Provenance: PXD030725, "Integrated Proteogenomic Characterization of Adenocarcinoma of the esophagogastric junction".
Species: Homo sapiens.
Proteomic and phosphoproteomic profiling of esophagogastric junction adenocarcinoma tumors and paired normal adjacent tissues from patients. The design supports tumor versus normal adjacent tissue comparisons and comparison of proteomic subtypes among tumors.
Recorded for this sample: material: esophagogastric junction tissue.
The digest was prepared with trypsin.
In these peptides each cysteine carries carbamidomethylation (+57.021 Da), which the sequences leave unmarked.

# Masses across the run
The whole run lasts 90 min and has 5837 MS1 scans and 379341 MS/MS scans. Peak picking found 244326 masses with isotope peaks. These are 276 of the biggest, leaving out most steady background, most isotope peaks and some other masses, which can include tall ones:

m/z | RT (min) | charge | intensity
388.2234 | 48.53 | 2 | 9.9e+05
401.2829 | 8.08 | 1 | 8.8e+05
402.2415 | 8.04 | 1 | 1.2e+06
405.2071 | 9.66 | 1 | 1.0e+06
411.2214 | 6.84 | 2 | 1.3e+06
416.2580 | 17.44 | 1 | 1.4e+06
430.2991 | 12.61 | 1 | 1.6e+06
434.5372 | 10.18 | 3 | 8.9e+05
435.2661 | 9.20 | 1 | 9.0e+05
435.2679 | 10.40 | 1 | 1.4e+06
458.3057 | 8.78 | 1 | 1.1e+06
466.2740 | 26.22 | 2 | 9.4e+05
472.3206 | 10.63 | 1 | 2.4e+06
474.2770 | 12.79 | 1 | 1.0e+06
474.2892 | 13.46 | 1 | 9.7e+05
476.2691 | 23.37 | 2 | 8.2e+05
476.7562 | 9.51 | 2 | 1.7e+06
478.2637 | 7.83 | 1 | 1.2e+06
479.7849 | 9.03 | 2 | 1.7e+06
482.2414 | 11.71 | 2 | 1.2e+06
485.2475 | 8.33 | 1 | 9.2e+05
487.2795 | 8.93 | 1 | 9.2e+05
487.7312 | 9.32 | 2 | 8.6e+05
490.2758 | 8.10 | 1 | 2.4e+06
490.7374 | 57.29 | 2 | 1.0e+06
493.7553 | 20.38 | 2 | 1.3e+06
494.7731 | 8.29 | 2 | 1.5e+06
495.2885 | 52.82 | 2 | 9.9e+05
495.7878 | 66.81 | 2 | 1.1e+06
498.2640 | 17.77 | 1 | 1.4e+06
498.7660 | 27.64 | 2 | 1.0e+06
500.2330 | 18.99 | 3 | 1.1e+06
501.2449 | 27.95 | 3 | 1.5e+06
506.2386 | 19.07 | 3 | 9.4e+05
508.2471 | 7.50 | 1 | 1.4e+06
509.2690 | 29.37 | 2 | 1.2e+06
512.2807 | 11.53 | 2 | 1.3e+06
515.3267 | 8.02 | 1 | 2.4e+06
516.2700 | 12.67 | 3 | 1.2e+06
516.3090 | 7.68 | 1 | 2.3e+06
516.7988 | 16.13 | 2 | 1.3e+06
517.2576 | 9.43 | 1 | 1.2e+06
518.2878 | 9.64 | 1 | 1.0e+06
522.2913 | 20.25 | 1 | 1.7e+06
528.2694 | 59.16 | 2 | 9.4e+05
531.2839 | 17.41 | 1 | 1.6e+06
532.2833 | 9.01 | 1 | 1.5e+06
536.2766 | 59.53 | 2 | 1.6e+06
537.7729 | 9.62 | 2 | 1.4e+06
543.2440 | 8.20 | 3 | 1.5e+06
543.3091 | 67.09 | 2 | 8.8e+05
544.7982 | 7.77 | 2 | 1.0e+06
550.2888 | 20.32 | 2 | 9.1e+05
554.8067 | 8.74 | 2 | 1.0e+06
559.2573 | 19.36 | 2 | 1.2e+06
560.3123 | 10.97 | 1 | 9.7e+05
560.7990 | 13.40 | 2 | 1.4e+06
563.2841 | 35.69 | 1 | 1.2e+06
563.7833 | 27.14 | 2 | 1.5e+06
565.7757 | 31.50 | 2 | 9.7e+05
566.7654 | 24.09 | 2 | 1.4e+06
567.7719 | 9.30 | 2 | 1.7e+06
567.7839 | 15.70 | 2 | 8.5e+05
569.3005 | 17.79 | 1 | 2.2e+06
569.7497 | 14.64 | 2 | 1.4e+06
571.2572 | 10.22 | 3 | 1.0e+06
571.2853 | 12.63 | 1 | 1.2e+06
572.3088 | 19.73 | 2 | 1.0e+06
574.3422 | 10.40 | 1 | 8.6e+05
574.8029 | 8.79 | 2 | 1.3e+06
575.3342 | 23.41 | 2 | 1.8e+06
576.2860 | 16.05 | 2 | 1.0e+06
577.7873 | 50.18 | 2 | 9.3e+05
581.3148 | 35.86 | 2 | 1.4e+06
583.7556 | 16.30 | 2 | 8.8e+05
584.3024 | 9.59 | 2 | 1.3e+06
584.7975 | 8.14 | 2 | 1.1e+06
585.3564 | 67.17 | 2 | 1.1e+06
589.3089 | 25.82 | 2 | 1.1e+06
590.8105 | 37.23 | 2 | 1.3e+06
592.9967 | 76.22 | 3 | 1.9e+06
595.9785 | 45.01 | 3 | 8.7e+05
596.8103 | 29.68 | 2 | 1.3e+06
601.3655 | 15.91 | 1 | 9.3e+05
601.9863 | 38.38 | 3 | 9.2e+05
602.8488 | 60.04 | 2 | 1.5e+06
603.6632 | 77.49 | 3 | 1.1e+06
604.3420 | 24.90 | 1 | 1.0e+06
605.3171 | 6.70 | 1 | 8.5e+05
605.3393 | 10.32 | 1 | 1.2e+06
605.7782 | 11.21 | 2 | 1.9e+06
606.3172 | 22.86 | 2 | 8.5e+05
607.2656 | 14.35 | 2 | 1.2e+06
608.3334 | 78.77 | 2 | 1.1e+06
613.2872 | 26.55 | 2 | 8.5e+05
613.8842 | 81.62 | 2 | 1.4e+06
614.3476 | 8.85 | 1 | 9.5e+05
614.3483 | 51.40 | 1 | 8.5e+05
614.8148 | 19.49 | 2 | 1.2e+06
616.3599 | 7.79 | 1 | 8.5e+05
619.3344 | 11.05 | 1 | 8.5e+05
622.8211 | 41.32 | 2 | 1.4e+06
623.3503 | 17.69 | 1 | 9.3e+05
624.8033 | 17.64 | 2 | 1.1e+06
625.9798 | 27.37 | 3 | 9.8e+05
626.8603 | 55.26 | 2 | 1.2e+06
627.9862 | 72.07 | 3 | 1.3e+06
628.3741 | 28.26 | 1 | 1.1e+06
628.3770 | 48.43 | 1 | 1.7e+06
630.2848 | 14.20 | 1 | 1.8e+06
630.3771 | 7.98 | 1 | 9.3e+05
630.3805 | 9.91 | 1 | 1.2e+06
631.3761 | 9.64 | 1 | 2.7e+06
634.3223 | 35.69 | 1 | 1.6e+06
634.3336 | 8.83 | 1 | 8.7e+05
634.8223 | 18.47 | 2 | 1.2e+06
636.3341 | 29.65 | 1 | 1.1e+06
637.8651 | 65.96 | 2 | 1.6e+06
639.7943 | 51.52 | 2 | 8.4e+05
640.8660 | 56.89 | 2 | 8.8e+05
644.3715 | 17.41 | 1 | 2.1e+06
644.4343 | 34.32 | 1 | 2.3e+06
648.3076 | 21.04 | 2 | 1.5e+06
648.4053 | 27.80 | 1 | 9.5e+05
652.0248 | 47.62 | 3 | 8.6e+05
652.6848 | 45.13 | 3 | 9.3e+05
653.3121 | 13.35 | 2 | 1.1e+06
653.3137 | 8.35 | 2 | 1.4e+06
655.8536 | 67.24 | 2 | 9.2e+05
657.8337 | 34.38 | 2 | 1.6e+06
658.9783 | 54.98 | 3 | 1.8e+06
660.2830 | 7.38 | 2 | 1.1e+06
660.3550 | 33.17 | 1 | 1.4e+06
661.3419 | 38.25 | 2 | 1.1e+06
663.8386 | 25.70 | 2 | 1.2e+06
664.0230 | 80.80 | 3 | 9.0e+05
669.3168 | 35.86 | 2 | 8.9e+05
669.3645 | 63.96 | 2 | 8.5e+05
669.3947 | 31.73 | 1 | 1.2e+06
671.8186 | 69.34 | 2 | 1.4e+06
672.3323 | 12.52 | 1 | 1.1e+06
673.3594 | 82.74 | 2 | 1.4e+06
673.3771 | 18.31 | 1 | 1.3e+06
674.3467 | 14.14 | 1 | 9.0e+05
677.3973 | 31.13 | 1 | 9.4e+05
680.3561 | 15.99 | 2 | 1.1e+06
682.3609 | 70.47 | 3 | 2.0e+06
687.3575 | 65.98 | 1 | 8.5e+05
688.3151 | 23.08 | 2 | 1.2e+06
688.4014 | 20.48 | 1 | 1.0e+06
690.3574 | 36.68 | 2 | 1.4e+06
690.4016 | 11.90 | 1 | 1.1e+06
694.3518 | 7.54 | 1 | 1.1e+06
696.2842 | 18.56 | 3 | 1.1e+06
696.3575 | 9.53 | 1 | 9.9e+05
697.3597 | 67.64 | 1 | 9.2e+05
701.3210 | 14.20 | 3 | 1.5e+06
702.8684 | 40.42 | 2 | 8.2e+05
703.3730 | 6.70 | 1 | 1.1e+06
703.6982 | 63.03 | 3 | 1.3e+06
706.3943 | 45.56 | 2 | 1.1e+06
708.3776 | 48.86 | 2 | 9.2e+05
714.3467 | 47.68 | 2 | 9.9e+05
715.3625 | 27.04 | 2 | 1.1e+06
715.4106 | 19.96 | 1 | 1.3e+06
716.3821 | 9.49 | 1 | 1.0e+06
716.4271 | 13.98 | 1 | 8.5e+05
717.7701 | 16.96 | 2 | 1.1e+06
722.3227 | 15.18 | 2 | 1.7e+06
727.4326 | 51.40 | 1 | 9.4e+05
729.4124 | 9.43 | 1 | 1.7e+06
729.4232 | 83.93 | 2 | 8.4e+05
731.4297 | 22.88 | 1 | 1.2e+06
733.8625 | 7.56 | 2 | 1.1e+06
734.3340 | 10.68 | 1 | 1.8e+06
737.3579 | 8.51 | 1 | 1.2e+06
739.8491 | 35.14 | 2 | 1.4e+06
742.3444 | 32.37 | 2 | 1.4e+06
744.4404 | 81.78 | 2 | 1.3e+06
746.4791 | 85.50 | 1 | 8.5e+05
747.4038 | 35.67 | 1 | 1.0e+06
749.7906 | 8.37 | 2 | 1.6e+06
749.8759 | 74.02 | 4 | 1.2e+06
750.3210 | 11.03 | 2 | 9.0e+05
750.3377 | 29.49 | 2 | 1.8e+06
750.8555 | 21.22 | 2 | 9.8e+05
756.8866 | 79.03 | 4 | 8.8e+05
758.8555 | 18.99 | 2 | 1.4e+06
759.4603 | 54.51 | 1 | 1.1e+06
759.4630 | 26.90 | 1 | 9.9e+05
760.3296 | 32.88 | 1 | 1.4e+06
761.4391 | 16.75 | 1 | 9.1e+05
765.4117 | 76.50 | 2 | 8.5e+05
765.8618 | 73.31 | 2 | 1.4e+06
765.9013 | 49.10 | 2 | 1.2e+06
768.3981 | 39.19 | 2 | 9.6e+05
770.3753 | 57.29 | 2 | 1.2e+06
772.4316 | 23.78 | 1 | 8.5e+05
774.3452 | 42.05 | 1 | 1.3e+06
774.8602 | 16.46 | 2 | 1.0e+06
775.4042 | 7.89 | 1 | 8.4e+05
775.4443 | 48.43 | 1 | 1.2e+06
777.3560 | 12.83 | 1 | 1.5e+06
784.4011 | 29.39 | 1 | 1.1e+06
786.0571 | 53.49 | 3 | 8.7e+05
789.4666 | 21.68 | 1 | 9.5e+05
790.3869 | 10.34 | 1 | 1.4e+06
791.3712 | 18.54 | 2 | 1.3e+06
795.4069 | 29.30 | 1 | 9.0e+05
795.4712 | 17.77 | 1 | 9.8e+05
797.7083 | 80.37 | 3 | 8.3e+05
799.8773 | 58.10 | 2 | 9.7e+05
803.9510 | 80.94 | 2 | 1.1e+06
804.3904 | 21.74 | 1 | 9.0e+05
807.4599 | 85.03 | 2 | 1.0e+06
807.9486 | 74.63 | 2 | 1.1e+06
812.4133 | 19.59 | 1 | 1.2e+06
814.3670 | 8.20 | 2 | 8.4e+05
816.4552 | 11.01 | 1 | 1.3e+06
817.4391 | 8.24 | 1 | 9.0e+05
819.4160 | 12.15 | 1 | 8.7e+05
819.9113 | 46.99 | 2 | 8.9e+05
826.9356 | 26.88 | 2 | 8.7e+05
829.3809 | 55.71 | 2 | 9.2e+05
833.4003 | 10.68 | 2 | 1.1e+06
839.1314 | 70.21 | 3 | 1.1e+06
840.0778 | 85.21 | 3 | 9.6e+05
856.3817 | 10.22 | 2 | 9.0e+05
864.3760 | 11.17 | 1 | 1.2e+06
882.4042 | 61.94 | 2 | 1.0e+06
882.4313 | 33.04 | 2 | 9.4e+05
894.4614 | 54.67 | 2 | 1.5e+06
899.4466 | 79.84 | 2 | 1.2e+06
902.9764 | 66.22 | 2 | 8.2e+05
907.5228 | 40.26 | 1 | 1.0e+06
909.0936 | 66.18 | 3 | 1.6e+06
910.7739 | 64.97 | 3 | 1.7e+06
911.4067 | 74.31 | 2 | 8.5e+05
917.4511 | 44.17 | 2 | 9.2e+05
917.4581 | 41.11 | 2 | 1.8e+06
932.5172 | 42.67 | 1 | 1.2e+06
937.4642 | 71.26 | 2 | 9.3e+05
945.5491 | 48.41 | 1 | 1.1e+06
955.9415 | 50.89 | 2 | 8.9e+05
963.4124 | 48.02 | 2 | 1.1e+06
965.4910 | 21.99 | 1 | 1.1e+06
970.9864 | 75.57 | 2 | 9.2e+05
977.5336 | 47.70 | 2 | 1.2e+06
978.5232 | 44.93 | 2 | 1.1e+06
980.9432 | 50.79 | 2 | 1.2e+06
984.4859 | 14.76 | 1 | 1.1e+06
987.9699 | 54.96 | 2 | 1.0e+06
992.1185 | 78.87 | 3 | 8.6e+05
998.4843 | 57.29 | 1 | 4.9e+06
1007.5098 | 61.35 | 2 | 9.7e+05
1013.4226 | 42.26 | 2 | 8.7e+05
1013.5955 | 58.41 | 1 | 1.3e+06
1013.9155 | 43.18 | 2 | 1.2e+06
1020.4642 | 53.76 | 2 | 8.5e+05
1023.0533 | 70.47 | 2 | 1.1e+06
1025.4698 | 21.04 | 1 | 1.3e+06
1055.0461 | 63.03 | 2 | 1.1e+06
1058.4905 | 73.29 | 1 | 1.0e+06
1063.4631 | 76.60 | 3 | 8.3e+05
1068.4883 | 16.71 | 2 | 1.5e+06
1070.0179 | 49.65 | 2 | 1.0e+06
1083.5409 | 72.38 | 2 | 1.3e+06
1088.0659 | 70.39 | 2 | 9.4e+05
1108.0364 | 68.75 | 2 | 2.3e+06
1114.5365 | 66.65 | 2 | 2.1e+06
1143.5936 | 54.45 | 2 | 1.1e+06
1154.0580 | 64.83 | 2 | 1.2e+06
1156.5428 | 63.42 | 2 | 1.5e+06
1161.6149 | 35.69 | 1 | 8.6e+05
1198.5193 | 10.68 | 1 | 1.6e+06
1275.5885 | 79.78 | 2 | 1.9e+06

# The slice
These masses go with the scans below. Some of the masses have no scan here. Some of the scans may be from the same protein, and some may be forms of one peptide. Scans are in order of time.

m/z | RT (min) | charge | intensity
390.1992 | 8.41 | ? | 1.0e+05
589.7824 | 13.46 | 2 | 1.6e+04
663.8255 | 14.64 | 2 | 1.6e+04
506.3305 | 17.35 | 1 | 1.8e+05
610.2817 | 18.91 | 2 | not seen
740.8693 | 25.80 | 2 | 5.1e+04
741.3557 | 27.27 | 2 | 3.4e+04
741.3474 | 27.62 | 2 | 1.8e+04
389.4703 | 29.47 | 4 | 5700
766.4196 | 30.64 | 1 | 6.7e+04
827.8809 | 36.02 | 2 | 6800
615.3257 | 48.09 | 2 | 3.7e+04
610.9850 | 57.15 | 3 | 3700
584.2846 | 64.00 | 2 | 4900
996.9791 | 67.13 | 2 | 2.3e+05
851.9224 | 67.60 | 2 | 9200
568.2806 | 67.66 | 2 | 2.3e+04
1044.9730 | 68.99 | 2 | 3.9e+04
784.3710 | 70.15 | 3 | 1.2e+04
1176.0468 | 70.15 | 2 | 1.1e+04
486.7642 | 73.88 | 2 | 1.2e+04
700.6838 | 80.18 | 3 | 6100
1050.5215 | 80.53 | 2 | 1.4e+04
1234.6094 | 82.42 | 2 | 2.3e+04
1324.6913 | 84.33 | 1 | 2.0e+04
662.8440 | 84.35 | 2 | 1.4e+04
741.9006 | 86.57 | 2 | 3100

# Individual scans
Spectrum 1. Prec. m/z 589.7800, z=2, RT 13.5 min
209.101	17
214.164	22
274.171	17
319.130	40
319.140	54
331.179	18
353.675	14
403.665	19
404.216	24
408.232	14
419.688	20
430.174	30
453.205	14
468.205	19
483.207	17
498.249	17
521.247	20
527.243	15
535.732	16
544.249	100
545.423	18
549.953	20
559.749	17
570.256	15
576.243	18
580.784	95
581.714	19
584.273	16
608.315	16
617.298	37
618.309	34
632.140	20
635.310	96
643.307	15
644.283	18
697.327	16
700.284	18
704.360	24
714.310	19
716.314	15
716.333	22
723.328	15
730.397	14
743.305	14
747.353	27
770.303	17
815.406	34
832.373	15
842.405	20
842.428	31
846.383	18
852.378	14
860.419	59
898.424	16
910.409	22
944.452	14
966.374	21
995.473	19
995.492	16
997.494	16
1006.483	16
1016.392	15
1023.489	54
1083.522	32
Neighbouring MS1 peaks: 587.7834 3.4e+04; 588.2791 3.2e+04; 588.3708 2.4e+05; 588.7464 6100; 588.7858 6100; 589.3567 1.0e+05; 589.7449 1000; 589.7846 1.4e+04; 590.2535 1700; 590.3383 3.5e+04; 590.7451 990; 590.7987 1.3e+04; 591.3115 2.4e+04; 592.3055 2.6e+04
Fragment assignments: 544.249 -> y4 | 635.310 -> b6 | 580.784 -> prec-H2O++ | 860.419 -> b8 | 319.140 -> y2 | 1023.489 -> b9 | 617.298 -> b6-H2O | 815.406 -> y7 | 430.174 -> y3-NH3 | 521.247 -> y9++ | 842.405 -> b8-H2O | 1006.483 -> b9-NH3 | 995.492 -> a9 | 643.307 -> y5 | 944.452 -> y8
Potential peptides:
  HPEATVPQYH	0.99
From: Integrin alpha-7 (ITGA7, Q13683)

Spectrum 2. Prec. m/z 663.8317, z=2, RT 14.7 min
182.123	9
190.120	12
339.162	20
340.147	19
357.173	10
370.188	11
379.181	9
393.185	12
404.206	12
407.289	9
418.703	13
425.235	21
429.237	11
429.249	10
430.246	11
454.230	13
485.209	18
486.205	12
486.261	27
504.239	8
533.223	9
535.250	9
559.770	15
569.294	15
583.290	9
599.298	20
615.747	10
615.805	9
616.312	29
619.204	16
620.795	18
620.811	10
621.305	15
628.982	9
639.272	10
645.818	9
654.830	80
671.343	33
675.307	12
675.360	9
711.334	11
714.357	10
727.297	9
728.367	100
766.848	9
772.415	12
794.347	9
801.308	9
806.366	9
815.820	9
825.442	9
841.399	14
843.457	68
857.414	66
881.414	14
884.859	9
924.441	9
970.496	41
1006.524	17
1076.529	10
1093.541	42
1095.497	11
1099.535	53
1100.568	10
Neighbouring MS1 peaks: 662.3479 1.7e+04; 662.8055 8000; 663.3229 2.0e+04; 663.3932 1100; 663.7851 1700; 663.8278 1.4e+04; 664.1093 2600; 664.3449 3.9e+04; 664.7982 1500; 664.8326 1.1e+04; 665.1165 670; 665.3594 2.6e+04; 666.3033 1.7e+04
Fragment assignments: 728.367 -> y8 | 654.830 -> prec-H2O++ | 857.414 -> y9 | 1099.535 -> y11 | 970.496 -> y10 | 671.343 -> y7 | 486.261 -> y5 | 599.298 -> b5 | 339.162 -> b3-H2O | 340.147 -> b3-NH3 | 841.399 -> b8 | 881.414 -> b9-NH3 | 711.334 -> y8-NH3 | 429.249 -> y4 | 357.173 -> b3
Potential peptides:
  QVELEGGQGPGQK	0.99
From: Integrin alpha-7 (ITGA7, Q13683)

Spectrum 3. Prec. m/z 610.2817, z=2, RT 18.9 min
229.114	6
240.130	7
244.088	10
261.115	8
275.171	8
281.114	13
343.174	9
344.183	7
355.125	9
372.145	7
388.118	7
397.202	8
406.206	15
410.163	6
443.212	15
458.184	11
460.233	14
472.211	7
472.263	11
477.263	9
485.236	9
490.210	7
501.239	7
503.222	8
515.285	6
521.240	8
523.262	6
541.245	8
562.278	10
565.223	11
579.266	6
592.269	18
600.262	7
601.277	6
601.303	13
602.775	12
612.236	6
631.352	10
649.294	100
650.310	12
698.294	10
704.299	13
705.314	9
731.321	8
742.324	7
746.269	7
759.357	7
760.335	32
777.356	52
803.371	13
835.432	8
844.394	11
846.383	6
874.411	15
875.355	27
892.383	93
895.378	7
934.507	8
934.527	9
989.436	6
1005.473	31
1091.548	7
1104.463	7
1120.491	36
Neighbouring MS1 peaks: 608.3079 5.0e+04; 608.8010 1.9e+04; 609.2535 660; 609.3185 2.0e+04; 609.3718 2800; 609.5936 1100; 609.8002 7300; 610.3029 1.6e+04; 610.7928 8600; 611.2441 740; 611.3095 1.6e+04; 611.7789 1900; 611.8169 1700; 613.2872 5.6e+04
Fragment assignments: 649.294 -> y6 | 892.383 -> y8 | 777.356 -> y7 | 1120.491 -> y10 | 760.335 -> y7-NH3 | 1005.473 -> y9 | 875.355 -> y8-NH3 | 592.269 -> y5 | 406.206 -> y3 | 443.212 -> b4 | 521.240 -> y4 | 503.222 -> y4-H2O | 275.171 -> y2 | 759.357 -> y7-H2O | 601.277 -> prec-H2O++
Potential peptides:
  VDIDQGADMQK	0.99
From: Integrin alpha-7 (ITGA7, Q13683)

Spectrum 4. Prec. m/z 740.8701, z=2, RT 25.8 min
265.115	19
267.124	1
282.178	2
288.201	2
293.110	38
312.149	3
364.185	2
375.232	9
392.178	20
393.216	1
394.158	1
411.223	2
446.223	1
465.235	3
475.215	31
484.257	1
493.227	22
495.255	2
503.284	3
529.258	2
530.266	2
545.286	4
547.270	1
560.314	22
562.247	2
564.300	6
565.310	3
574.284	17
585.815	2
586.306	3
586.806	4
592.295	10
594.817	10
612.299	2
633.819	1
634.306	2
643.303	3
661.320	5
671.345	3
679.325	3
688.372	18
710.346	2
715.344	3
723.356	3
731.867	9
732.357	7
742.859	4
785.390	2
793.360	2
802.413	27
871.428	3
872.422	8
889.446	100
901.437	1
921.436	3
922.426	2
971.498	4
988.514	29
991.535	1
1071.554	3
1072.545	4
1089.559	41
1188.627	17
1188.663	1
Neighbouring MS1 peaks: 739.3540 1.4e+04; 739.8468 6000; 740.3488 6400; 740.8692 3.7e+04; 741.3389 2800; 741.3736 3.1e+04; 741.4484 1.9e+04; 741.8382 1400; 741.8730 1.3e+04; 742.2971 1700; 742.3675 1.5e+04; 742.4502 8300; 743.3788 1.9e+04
Fragment assignments: 889.446 -> y8 | 1089.559 -> y10 | 293.110 -> b2 | 475.215 -> b4-H2O | 988.514 -> y9 | 802.413 -> y7 | 493.227 -> b4 | 560.314 -> y5 | 392.178 -> b3 | 265.115 -> a2 | 688.372 -> y6 | 1188.627 -> y11 | 574.284 -> b5-H2O | 592.295 -> b5 | 594.817 -> y11++ | 731.867 -> prec-H2O++ | 375.232 -> y3 | 872.422 -> y8-NH3 | 732.357 -> prec-NH3++ | 564.300 -> a5 | 661.320 -> b6-H2O | 971.498 -> y9-NH3 | 545.286 -> y10++ | 1072.545 -> y10-NH3 | 586.806 -> y11-NH3++ 13C | 871.428 -> y8-H2O | 671.345 -> y6-NH3 | 679.325 -> b6 | 465.235 -> a4 | 1071.554 -> y10-H2O | 586.306 -> y11-NH3++ | 503.284 -> y4 | 921.436 -> b8 | 785.390 -> y7-NH3 | 288.201 -> y2 | 364.185 -> a3 | 585.815 -> y11-H2O++ | 793.360 -> b7
Potential peptides:
  YEVTVSNQGQSLR	0.99
From: Integrin alpha-7 (ITGA7, Q13683)

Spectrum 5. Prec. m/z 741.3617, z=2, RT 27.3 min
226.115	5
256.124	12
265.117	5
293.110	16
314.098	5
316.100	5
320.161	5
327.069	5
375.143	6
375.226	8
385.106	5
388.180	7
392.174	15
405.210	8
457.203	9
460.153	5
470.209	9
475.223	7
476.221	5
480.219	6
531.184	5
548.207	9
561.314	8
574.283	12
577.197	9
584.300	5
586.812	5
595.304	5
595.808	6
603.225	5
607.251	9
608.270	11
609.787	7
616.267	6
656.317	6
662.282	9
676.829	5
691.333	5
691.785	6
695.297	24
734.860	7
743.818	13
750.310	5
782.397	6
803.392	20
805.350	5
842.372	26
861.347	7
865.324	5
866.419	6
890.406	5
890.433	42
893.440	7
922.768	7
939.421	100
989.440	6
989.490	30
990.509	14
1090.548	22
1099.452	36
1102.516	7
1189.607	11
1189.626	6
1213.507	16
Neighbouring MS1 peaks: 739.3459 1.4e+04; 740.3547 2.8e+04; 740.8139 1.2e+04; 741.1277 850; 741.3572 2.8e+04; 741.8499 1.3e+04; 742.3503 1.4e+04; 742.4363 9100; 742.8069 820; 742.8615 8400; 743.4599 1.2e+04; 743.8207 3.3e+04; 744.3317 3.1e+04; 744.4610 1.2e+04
Fragment assignments: 890.433 -> y8 | 989.490 -> y9 | 1090.548 -> y10 | 803.392 -> y7 | 293.110 -> b2 | 392.174 -> b3 | 574.283 -> b5-H2O | 375.226 -> y3 | 475.223 -> b4-H2O | 1189.626 -> y11 | 595.808 -> y11++ 13C | 265.117 -> a2 | 595.304 -> y11++
Potential peptides:
  YEVTVSN(deam)QGQSLR	0.45
  YEVTVSNQGQ(deam)SLR	0.20
  YEVTVSNQ(deam)GQSLR	0.20
These differ only in where the modification sits.
From: Integrin alpha-7 (ITGA7, Q13683)

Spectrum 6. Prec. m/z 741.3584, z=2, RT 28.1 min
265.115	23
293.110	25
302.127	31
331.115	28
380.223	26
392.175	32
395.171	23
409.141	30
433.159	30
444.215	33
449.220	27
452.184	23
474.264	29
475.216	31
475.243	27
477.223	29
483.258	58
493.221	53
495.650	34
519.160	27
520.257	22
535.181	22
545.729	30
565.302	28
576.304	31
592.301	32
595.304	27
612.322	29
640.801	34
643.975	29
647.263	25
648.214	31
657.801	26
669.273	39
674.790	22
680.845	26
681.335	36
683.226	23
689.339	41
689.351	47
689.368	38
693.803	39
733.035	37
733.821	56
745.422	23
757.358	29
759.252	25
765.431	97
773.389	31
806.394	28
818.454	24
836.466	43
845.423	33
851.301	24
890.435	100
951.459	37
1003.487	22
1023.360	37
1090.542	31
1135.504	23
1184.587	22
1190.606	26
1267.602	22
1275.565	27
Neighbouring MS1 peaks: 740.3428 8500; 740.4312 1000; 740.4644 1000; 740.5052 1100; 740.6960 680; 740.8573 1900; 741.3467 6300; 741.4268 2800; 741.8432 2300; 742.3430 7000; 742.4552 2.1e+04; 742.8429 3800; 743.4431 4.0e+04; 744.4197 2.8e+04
Fragment assignments: 890.435 -> y8 | 493.221 -> b4 | 689.351 -> y6 | 592.301 -> b5 | 392.175 -> b3 | 475.216 -> b4-H2O | 1090.542 -> y10 | 595.304 -> y11++ | 293.110 -> b2 | 265.115 -> a2
Potential peptides:
  YEVTVSNQ(deam)GQSLR	0.25
  YEVTVSNQGQ(deam)SLR	0.15
These differ only in where the modification sits.
From: Integrin alpha-7 (ITGA7, Q13683), if the peptide is right

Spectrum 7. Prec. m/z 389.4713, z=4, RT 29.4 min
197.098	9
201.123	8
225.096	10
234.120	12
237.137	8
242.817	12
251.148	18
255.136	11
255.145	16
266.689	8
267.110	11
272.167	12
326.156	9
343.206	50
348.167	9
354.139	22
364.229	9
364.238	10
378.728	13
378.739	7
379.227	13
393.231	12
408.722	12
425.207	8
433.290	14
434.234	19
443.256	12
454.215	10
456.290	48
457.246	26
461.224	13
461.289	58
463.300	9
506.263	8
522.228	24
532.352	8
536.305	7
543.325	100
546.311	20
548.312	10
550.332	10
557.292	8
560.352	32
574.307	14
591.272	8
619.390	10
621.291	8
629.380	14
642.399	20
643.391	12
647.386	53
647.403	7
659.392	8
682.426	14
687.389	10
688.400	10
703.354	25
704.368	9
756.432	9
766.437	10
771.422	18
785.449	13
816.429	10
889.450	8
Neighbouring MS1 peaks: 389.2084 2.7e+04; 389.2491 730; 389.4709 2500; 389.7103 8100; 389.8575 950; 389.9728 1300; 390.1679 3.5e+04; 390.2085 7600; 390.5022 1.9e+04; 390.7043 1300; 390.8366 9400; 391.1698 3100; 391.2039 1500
Fragment assignments: 543.325 -> y5 | 461.289 -> b4 | 647.386 -> b6 | 343.206 -> y3 | 456.290 -> y4 | 560.352 -> b5 | 457.246 -> b8++ | 354.139 -> int. SHE | 642.399 -> y6 | 251.148 -> int. LH | 771.422 -> y7 | 255.145 -> y2-NH3 | 629.380 -> b6-H2O | 433.290 -> a4 | 461.224 -> int. HVSH | 272.167 -> y2 | 225.096 -> int. SH | 766.437 -> b7-H2O | 619.390 -> a6 | 364.229 -> int. ILH | 463.300 -> int. ILHV | 201.123 -> int. SI
Potential peptides:
  PILHVSHEVSIAPR	0.99
From: Integrin alpha-7 (ITGA7, Q13683)

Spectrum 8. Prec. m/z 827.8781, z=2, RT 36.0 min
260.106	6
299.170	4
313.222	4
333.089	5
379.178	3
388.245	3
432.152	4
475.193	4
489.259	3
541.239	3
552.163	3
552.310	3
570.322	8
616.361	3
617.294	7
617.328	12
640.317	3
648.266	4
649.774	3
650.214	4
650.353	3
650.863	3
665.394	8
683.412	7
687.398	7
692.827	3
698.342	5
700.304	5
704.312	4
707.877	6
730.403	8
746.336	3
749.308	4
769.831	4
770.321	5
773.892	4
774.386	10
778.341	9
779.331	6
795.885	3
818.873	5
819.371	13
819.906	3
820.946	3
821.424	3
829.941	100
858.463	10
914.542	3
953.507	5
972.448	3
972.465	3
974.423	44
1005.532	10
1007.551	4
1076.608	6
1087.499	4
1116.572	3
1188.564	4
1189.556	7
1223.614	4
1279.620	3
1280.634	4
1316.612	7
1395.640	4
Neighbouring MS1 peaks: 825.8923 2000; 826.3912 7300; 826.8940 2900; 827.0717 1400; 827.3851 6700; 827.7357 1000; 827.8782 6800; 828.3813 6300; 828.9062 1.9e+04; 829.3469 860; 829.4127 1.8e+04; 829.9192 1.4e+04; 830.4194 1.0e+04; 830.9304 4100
Fragment assignments: 819.371 -> prec-NH3++ | 617.328 -> y5 | 858.463 -> y7 | 1005.532 -> y8 | 778.341 -> y13++ | 730.403 -> y6 | 260.106 -> b2 | 818.873 -> prec-H2O++ | 698.342 -> y12++ | 650.214 -> b6 | 1223.614 -> y10 | 432.152 -> b4 | 769.831 -> y13-NH3++ | 1395.640 -> y12 | 489.259 -> y4
Potential peptides:
  VCGDAM(ox)FQLQENVK	0.99
From: Integrin alpha-7 (ITGA7, Q13683)

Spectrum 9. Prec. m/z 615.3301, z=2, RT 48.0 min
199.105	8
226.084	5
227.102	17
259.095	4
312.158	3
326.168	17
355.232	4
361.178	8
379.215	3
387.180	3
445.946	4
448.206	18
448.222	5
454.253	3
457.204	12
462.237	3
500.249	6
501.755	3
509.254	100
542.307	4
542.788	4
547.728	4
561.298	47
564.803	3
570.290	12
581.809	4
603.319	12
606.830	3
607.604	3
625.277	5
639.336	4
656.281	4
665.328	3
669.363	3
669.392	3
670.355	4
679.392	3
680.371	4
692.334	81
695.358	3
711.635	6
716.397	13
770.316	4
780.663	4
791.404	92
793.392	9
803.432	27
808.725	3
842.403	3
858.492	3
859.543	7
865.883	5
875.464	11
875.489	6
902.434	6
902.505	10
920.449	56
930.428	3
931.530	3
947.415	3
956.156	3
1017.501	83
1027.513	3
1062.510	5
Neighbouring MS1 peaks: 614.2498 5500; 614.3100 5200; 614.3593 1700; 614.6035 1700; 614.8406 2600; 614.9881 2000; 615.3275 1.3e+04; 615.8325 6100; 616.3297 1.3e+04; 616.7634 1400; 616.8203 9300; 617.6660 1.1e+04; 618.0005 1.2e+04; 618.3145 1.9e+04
Fragment assignments: 509.254 -> y9++ | 791.404 -> y7 | 1017.501 -> y9 | 692.334 -> y6 | 920.449 -> y8 | 561.298 -> y5 | 326.168 -> int. VPE | 227.102 -> int. PE | 570.290 -> int. PEVML | 500.249 -> y9-H2O++ | 902.434 -> y8-H2O | 669.363 -> b6
Potential peptides:
  LVPEVMLSGER	0.99
From: Integrin alpha-7 (ITGA7, Q13683)

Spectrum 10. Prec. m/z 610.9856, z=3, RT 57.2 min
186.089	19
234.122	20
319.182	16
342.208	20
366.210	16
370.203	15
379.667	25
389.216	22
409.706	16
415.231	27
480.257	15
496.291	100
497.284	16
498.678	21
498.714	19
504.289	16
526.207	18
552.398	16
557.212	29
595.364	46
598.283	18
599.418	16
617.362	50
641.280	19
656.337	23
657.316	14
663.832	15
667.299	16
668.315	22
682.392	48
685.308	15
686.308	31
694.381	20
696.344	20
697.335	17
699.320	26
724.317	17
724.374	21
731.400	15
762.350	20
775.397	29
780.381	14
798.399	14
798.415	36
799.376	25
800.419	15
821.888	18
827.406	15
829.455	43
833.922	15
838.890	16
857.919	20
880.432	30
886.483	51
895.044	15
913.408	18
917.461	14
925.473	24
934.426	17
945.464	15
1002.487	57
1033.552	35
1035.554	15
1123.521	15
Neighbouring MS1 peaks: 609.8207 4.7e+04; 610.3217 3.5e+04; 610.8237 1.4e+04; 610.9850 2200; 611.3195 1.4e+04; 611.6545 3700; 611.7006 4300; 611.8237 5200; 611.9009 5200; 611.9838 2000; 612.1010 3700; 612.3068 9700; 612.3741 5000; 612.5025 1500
Fragment assignments: 496.291 -> y4 | 1002.487 -> b10 | 886.483 -> y8 | 682.392 -> y6 | 595.364 -> y5 | 829.455 -> y7 | 1033.552 -> y9 | 415.231 -> y7++ | 694.381 -> y13++ | 598.283 -> b6 | 667.299 -> b7-H2O | 685.308 -> b7 | 945.464 -> b9 | 657.316 -> a7 | 798.399 -> b8 | 780.381 -> b8-H2O
Potential peptides:
  KEGEPGSLFGFSVALHR	0.99
From: Integrin alpha-7 (ITGA7, Q13683)

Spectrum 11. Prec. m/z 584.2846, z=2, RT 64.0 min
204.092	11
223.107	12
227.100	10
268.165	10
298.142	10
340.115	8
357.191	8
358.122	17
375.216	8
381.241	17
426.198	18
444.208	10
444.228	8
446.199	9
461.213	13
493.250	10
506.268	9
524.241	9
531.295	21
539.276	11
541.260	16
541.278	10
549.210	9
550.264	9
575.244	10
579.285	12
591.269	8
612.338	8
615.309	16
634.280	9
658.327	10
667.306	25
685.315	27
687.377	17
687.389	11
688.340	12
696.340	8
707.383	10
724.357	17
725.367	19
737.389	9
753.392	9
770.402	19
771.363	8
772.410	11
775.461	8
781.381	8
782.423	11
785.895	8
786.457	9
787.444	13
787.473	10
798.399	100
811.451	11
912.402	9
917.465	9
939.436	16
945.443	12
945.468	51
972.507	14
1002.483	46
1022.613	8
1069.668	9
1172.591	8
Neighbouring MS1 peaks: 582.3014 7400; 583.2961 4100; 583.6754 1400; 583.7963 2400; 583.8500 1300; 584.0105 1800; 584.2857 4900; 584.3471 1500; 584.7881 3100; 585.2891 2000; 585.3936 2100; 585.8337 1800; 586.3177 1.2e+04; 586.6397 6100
Relative to scan 10, this peptide measures about 663.38 Da lighter. Recurring here: scan 10's b7, b8, b9 and b10. Moved by the same mass: that scan's y8 to 223.107 (y2 here).
Fragment assignments: 798.399 -> b8 | 945.468 -> b9 | 1002.483 -> b10 | 685.315 -> b7 | 667.306 -> b7-H2O | 770.402 -> a8 | 426.198 -> b4-H2O | 541.260 -> b5 | 223.107 -> y2 | 444.208 -> b4 | 298.142 -> b3-NH3 | 917.465 -> a9
Potential peptides:
  KEGEPGSLFGF	0.99
From: Integrin alpha-7 (ITGA7, Q13683)

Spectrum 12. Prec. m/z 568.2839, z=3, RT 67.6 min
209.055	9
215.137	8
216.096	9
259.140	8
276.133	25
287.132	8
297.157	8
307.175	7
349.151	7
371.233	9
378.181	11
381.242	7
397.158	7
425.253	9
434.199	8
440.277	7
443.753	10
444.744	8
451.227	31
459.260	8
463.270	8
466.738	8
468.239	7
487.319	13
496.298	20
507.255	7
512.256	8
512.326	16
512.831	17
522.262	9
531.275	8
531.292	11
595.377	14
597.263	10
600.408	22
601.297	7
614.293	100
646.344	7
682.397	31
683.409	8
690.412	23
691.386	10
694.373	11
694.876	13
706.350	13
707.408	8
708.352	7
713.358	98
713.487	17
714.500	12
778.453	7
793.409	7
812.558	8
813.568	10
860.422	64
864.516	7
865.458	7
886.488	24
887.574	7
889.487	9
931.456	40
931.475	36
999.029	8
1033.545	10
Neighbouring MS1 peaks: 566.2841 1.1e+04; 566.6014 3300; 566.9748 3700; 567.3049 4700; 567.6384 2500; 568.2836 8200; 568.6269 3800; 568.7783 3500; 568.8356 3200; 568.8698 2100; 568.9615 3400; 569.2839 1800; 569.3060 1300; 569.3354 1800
Against scan 10, this peptide measures about 128.11 Da lighter. Recurring here: that scan's y4, y5, y6, y8, y9 and y13++.
Fragment assignments: 682.397 -> y6 | 886.488 -> y8 | 496.298 -> y4 | 595.377 -> y5 | 694.876 -> y13++ 13C | 694.373 -> y13++ | 443.753 -> y8++ | 1033.545 -> y9
Potential peptides:
  EGEPGSLFGFSVALHR	0.90
From: Integrin alpha-7 (ITGA7, Q13683)
Further peaks fit a co-eluting peptide: GFAFVYFER (2+), giving 276.133 -> b3 | 451.227 -> y3 | 614.293 -> y4 | 713.358 -> y5

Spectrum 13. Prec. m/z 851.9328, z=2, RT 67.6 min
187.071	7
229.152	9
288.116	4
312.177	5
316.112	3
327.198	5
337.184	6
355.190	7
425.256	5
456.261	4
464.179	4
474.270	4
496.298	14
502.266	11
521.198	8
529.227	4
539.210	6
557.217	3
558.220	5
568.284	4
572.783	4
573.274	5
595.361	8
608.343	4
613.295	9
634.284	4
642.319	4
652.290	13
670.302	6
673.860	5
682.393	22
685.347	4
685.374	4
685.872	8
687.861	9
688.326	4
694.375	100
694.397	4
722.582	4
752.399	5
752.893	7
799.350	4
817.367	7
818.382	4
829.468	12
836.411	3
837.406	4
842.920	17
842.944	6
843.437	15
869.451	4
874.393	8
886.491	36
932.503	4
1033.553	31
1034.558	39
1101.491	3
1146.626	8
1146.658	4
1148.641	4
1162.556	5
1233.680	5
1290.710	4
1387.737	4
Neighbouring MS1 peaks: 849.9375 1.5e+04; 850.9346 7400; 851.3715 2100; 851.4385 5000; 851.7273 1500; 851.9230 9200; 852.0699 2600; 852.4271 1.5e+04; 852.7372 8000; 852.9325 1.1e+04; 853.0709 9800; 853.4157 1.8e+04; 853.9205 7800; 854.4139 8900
Same neutral mass as scan 12, at another charge and at about the same time. The peaks in common include that scan's y4, y6, y8, y9 and y13++.
Fragment assignments: 694.375 -> y13++ | 1034.558 -> y9 13C | 886.491 -> y8 | 1033.553 -> y9 | 682.393 -> y6 | 842.920 -> prec-H2O++ | 496.298 -> y4 | 652.290 -> b7-H2O | 829.468 -> y7 | 502.266 -> int. PGSLF | 874.393 -> b9 | 595.361 -> y5 | 1146.626 -> y10 | 685.872 -> y13-NH3++ | 187.071 -> b2 | 817.367 -> b8 | 670.302 -> b7 | 539.210 -> b6-H2O | 1233.680 -> y11 | 312.177 -> y2 | 425.256 -> y3 | 1290.710 -> y12 | 1387.737 -> y13 | 529.227 -> a6 | 608.343 -> y11-H2O++ | 685.374 -> y13-H2O++ | 799.350 -> b8-H2O | 288.116 -> a3 | 869.451 -> y8-NH3 | 557.217 -> b6 | 316.112 -> b3
Potential peptides:
  EGEPGSLFGFSVALHR	0.99
From: Integrin alpha-7 (ITGA7, Q13683)

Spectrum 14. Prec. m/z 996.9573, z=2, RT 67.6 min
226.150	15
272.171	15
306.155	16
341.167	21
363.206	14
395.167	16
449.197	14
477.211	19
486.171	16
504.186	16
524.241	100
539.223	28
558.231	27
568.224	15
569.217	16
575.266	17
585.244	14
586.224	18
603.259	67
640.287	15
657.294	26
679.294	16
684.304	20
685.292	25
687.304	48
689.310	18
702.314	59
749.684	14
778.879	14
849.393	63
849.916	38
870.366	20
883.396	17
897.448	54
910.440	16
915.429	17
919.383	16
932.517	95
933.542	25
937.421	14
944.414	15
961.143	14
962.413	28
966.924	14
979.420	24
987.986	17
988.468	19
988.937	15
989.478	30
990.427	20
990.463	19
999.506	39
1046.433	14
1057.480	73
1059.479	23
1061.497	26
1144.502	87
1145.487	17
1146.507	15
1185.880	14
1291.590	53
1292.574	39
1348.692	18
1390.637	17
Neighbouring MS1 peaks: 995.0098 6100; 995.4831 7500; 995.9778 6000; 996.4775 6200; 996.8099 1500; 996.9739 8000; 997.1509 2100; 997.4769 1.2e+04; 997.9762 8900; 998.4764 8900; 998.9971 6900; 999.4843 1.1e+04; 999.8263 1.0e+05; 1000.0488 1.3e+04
Fragment assignments: 524.241 -> y4 | 1144.502 -> y9 | 1057.480 -> y8 | 603.259 -> b6 | 849.393 -> b8 | 702.314 -> b7 | 897.448 -> y7 | 1291.590 -> y10 | 687.304 -> y5 | 685.292 -> b7-NH3 | 684.304 -> b7-H2O | 586.224 -> b6-NH3 | 1390.637 -> y11 | 486.171 -> b5-H2O | 504.186 -> b5 | 919.383 -> b9-NH3 | 585.244 -> b6-H2O
Potential peptides:
  GTANCVVFSCPLYSFDR	0.99
From: Integrin alpha-7 (ITGA7, Q13683)

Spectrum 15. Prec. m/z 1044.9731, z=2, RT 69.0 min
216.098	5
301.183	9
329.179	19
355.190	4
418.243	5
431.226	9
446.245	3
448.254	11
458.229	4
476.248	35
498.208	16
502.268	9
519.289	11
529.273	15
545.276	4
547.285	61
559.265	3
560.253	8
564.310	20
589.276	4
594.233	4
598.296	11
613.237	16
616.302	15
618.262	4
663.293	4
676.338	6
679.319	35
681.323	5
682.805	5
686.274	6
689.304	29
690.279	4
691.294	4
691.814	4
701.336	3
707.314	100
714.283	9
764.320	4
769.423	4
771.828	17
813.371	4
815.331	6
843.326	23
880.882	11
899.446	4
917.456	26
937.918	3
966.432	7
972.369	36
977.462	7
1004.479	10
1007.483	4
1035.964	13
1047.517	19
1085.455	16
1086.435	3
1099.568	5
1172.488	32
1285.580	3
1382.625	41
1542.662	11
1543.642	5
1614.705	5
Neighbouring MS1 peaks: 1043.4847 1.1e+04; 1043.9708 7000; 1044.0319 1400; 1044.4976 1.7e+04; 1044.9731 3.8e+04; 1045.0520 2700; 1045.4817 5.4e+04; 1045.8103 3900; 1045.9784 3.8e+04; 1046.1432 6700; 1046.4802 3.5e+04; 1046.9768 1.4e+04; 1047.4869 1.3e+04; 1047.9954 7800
Fragment assignments: 707.314 -> b7 | 547.285 -> b6 | 1382.625 -> y11 | 972.369 -> y7 | 679.319 -> a7 | 476.248 -> b5 | 1172.488 -> y9 | 689.304 -> b7-H2O | 917.456 -> b9 | 843.326 -> y6 | 329.179 -> b4 | 771.828 -> y12++ | 1085.455 -> y8 | 498.208 -> y3 | 613.237 -> y4 | 529.273 -> b6-H2O | 1035.964 -> prec-H2O++ | 1542.662 -> y12 | 448.254 -> a5 | 519.289 -> a6 | 880.882 -> y14++ | 1004.479 -> b10 | 714.283 -> y5 | 1099.568 -> b11-H2O | 682.805 -> y11-H2O++ | 216.098 -> b3 | 899.446 -> b9-H2O | 691.814 -> y11++ | 1285.580 -> y10
Potential peptides:
  TGGLFACPLSLEETDCYR	0.99
From: Integrin alpha-7 (ITGA7, Q13683)

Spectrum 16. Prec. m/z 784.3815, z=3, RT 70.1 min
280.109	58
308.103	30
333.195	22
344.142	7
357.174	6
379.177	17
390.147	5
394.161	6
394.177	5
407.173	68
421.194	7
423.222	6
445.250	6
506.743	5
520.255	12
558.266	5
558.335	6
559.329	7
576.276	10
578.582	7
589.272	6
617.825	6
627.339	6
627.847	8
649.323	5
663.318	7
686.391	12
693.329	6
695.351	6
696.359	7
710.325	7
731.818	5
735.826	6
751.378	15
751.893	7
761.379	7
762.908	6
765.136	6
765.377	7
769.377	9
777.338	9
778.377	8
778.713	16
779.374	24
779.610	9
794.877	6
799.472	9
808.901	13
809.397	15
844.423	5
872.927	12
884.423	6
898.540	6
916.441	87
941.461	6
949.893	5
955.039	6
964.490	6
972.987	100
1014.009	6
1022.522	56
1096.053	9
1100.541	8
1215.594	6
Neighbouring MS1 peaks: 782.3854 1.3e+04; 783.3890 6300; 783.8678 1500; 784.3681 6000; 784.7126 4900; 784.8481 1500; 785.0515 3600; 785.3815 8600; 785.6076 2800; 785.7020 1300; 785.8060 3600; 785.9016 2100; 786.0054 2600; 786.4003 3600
Fragment assignments: 972.987 -> y17++ | 916.441 -> y16++ | 407.173 -> b3 | 280.109 -> a2 | 1022.522 -> y18++ | 308.103 -> b2 | 333.195 -> y2 | 379.177 -> a3 | 778.713 -> prec-NH3+++ | 809.397 -> y14++ 13C | 751.378 -> y13++ | 808.901 -> y14++ | 872.927 -> y15++ | 520.255 -> b4 | 576.276 -> y5 | 1096.053 -> y19++ | 778.377 -> prec-H2O+++ | 765.377 -> b13-H2O++ | 357.174 -> int. QDL | 1014.009 -> y18-NH3++ | 589.272 -> b5-H2O | 964.490 -> y17-NH3++ | 394.177 -> y7-NH3++ | 558.266 -> y5-H2O
Potential peptides:
  CFVLSQDLAIRDELDGGEWK	0.90
From: Integrin alpha-7 (ITGA7, Q13683)

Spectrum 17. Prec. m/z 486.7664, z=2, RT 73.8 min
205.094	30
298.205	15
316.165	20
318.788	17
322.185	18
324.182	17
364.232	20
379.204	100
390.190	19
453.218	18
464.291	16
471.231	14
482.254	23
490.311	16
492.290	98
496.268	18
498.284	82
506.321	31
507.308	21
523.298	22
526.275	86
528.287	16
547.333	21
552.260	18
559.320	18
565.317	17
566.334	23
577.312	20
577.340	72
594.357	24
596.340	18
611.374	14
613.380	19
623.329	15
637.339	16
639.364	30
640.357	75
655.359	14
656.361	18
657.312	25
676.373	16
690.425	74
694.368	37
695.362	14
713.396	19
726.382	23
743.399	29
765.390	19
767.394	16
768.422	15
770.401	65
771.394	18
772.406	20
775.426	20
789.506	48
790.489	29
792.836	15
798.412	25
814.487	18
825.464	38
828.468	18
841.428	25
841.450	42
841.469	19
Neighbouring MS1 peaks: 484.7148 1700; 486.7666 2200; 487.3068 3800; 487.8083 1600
Fragment assignments: 526.275 -> b5 | 498.284 -> a5 | 770.401 -> b7 | 825.464 -> y8 | 205.094 -> b2 | 639.364 -> b6 | 841.428 -> b8 | 655.359 -> y6
Potential peptides:
  FGLAHLMAL	0.99
From: Ubiquitin-fold modifier-conjugating enzyme 1 (UFC1, Q9Y3C8)

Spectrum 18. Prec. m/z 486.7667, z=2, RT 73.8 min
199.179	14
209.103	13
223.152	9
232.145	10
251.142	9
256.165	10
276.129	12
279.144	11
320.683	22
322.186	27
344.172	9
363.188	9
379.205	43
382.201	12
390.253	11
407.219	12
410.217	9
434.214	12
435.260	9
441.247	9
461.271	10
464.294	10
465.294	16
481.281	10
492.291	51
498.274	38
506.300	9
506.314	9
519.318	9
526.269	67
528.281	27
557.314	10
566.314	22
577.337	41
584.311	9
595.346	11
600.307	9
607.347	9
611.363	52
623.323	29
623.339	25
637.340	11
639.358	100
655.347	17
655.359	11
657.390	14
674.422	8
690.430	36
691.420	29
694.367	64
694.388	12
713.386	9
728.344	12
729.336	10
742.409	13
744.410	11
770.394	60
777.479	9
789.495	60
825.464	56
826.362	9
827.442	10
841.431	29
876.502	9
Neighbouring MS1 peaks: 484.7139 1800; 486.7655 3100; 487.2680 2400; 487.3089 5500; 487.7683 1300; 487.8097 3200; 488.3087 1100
The same precursor as scan 17 and at about the same time. The peaks in common include scan 17's b5, b6, b7, b8, y6 and y8.
Fragment assignments: 639.358 -> b6 | 526.269 -> b5 | 770.394 -> b7 | 825.464 -> y8 | 611.363 -> a6 | 379.205 -> int. GLAH | 841.431 -> b8 | 322.186 -> int. LAH | 655.359 -> y6 | 584.311 -> y5
Potential peptides:
  FGLAHLMAL	0.99
From: Ubiquitin-fold modifier-conjugating enzyme 1 (UFC1, Q9Y3C8)

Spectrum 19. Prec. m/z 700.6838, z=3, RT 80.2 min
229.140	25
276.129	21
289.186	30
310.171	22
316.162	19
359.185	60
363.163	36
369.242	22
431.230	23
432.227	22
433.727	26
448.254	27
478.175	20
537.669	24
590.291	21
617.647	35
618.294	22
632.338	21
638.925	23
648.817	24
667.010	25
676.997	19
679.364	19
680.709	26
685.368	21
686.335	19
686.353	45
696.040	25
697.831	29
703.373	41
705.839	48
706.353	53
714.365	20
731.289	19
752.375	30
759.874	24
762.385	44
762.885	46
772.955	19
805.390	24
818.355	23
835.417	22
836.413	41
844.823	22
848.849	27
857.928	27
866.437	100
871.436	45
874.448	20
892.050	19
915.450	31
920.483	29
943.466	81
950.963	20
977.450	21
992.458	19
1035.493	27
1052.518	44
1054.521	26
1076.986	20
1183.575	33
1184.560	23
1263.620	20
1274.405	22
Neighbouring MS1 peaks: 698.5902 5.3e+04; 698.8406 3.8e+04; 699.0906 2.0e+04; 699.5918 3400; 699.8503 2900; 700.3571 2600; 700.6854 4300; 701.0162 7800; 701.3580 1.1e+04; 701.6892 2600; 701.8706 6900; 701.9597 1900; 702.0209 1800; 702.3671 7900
Fragment assignments: 866.437 -> y8 | 943.466 -> y17++ | 705.839 -> y12++ | 762.885 -> y13++ 13C | 871.436 -> y15++ | 762.385 -> y13++ | 1052.518 -> y9 | 363.163 -> int. GSAF | 1183.575 -> y10 | 1035.493 -> y9-NH3 | 433.727 -> y8++ | 667.010 -> y18+++ | 648.817 -> y11++
Potential peptides:
  TLGSAFLNIMWPHEIAN(deam)GK	0.80
From: Integrin alpha-7 (ITGA7, Q13683), if the peptide is right

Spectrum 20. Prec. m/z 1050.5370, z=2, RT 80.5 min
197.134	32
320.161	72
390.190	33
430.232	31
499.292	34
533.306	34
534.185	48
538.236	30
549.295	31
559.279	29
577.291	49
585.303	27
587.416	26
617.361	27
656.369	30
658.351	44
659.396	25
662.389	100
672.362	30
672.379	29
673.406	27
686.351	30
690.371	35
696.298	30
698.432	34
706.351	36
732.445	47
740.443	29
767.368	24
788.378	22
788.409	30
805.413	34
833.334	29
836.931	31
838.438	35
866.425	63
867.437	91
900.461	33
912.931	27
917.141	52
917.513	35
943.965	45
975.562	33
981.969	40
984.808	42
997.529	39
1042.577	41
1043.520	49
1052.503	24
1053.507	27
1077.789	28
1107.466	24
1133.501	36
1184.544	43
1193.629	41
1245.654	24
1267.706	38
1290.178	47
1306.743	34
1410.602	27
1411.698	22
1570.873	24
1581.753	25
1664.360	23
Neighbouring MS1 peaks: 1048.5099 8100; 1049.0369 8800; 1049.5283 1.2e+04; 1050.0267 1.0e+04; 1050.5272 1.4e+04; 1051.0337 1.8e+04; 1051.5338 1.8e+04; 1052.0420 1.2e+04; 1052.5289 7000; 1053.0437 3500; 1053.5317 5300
Fragment assignments: none made
Potential peptides: none found

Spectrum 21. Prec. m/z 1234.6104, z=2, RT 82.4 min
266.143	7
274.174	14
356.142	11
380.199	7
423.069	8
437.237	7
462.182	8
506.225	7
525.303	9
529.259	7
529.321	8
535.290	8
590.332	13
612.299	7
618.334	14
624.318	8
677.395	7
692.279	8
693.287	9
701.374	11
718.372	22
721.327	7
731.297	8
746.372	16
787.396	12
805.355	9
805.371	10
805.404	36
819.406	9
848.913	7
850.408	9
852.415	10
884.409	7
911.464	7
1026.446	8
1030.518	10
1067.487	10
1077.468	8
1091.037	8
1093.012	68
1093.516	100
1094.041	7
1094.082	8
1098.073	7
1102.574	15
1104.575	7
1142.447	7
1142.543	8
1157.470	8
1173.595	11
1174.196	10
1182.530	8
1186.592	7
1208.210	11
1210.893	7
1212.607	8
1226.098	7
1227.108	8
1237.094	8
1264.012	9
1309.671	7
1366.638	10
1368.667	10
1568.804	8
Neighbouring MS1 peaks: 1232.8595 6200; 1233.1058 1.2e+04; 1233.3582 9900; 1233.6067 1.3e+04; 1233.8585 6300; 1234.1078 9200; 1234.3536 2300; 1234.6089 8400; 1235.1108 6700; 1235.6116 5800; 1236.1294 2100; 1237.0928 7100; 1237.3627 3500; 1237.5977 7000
Fragment assignments: 1093.516 -> y20++ 13C | 1093.012 -> y20++ | 805.404 -> b8 | 718.372 -> b7 | 1102.574 -> b11 | 787.396 -> b8-H2O | 1173.595 -> b12 | 805.371 -> y7 | 1067.487 -> y9 | 1366.638 -> y12 | 1142.543 -> y21++ | 692.279 -> y6 | 1182.530 -> y10 | 1226.098 -> prec-NH3++ | 506.225 -> y4
Potential peptides:
  IAVPSSYSPTVALDYVLDADTDR	0.99
From: Integrin alpha-7 (ITGA7, Q13683)

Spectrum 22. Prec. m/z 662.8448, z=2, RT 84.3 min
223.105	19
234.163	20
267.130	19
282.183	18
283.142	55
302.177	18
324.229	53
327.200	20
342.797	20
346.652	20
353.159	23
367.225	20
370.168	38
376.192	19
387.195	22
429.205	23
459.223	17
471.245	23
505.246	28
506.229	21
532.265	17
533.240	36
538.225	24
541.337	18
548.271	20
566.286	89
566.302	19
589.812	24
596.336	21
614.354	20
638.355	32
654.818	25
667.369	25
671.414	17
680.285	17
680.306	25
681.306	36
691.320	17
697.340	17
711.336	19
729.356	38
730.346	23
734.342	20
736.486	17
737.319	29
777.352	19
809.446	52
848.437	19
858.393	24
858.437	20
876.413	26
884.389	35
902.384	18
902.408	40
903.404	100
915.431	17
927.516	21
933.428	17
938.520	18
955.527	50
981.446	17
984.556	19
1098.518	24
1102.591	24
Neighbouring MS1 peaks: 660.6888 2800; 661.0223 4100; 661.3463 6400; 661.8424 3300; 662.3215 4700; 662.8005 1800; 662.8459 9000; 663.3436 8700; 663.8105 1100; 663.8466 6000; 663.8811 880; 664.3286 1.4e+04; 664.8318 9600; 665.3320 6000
Fragment assignments: 324.229 -> b3 | 955.527 -> b9 | 902.408 -> y8 | 533.240 -> y4 | 884.389 -> y8-H2O | 1098.518 -> y10 | 1102.591 -> b10 | 223.105 -> y2
Potential peptides:
  LIPVPANSYFGF	0.99
From: a variant or close relative of Integrin alpha-7 (ITGA7, Q13683)

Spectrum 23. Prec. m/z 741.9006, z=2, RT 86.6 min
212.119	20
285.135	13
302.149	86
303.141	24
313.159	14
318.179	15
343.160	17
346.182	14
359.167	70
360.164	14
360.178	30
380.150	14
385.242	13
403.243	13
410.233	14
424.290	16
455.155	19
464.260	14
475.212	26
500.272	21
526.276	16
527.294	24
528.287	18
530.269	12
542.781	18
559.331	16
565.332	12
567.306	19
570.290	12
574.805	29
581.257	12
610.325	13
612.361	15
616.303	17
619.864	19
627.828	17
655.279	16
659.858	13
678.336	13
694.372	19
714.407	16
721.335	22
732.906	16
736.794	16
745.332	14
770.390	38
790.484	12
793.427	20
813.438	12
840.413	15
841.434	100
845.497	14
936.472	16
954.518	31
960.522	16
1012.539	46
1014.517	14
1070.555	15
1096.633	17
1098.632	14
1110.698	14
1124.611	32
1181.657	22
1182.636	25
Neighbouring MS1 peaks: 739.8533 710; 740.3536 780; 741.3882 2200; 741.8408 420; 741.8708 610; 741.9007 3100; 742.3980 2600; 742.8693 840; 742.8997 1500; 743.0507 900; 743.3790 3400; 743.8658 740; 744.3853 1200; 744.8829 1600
Against scan 18, this peptide measures about 510.27 Da heavier. The peaks in common include scan 18's b5, b7 and b8.
Fragment assignments: 841.434 -> b8 | 302.149 -> y2 | 359.167 -> y3 | 770.390 -> b7 | 1124.611 -> b11 | 954.518 -> b9 | 1181.657 -> b12 | 1096.633 -> a11 | 732.906 -> prec-H2O++ | 526.276 -> b5 | 318.179 -> b3 | 813.438 -> a8
Potential peptides:
  FGLAHLMALGLGPW	0.99
From: Ubiquitin-fold modifier-conjugating enzyme 1 (UFC1, Q9Y3C8)

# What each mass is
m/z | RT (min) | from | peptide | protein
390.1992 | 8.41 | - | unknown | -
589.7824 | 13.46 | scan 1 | HPEATVPQYH | ITGA7
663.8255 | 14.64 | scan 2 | QVELEGGQGPGQK | ITGA7
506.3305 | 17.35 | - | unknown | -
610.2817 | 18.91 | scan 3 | VDIDQGADMQK | ITGA7
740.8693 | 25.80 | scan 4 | YEVTVSNQGQSLR | ITGA7
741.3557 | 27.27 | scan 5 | YEVTVSN(deam)QGQSLR (site uncertain) | ITGA7
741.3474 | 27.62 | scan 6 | YEVTVSNQ(deam)GQSLR (only a guess) | ITGA7, if the peptide is right
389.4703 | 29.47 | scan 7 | PILHVSHEVSIAPR | ITGA7
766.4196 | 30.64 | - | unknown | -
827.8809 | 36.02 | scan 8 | VCGDAM(ox)FQLQENVK | ITGA7
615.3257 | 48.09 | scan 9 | LVPEVMLSGER | ITGA7
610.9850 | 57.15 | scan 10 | KEGEPGSLFGFSVALHR | ITGA7
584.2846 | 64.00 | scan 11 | KEGEPGSLFGF | ITGA7
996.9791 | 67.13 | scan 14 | GTANCVVFSCPLYSFDR | ITGA7
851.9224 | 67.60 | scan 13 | EGEPGSLFGFSVALHR | ITGA7
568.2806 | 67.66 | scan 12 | EGEPGSLFGFSVALHR | ITGA7
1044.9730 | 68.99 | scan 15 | TGGLFACPLSLEETDCYR | ITGA7
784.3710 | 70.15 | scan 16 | CFVLSQDLAIRDELDGGEWK | ITGA7
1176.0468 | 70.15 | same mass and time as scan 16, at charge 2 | CFVLSQDLAIRDELDGGEWK | ITGA7
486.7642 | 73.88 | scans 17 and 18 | FGLAHLMAL | UFC1
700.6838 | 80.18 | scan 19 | TLGSAFLNIMWPHEIAN(deam)GK (uncertain) | ITGA7, if the peptide is right
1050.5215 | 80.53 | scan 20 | unknown | -
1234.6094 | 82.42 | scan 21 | IAVPSSYSPTVALDYVLDADTDR | ITGA7
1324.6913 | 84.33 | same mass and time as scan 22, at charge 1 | LIPVPANSYFGF | a variant or close relative of ITGA7
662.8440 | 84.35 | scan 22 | LIPVPANSYFGF | a variant or close relative of ITGA7
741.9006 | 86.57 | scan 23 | FGLAHLMALGLGPW | UFC1

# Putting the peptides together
- Scans 1, 2, 3, 4, 5, 7, 8, 9, 10, 11, 12, 13, 14, 15, 16, 21 and 22: 15 peptides of Integrin alpha-7 (ITGA7, Q13683) or of its close relatives. Scans 6 and 19 may belong here too.
- Scans 17, 18 and 23: 2 peptides of Ubiquitin-fold modifier-conjugating enzyme 1 (UFC1, Q9Y3C8). These scans cover residues 132-145 of its 167 residues.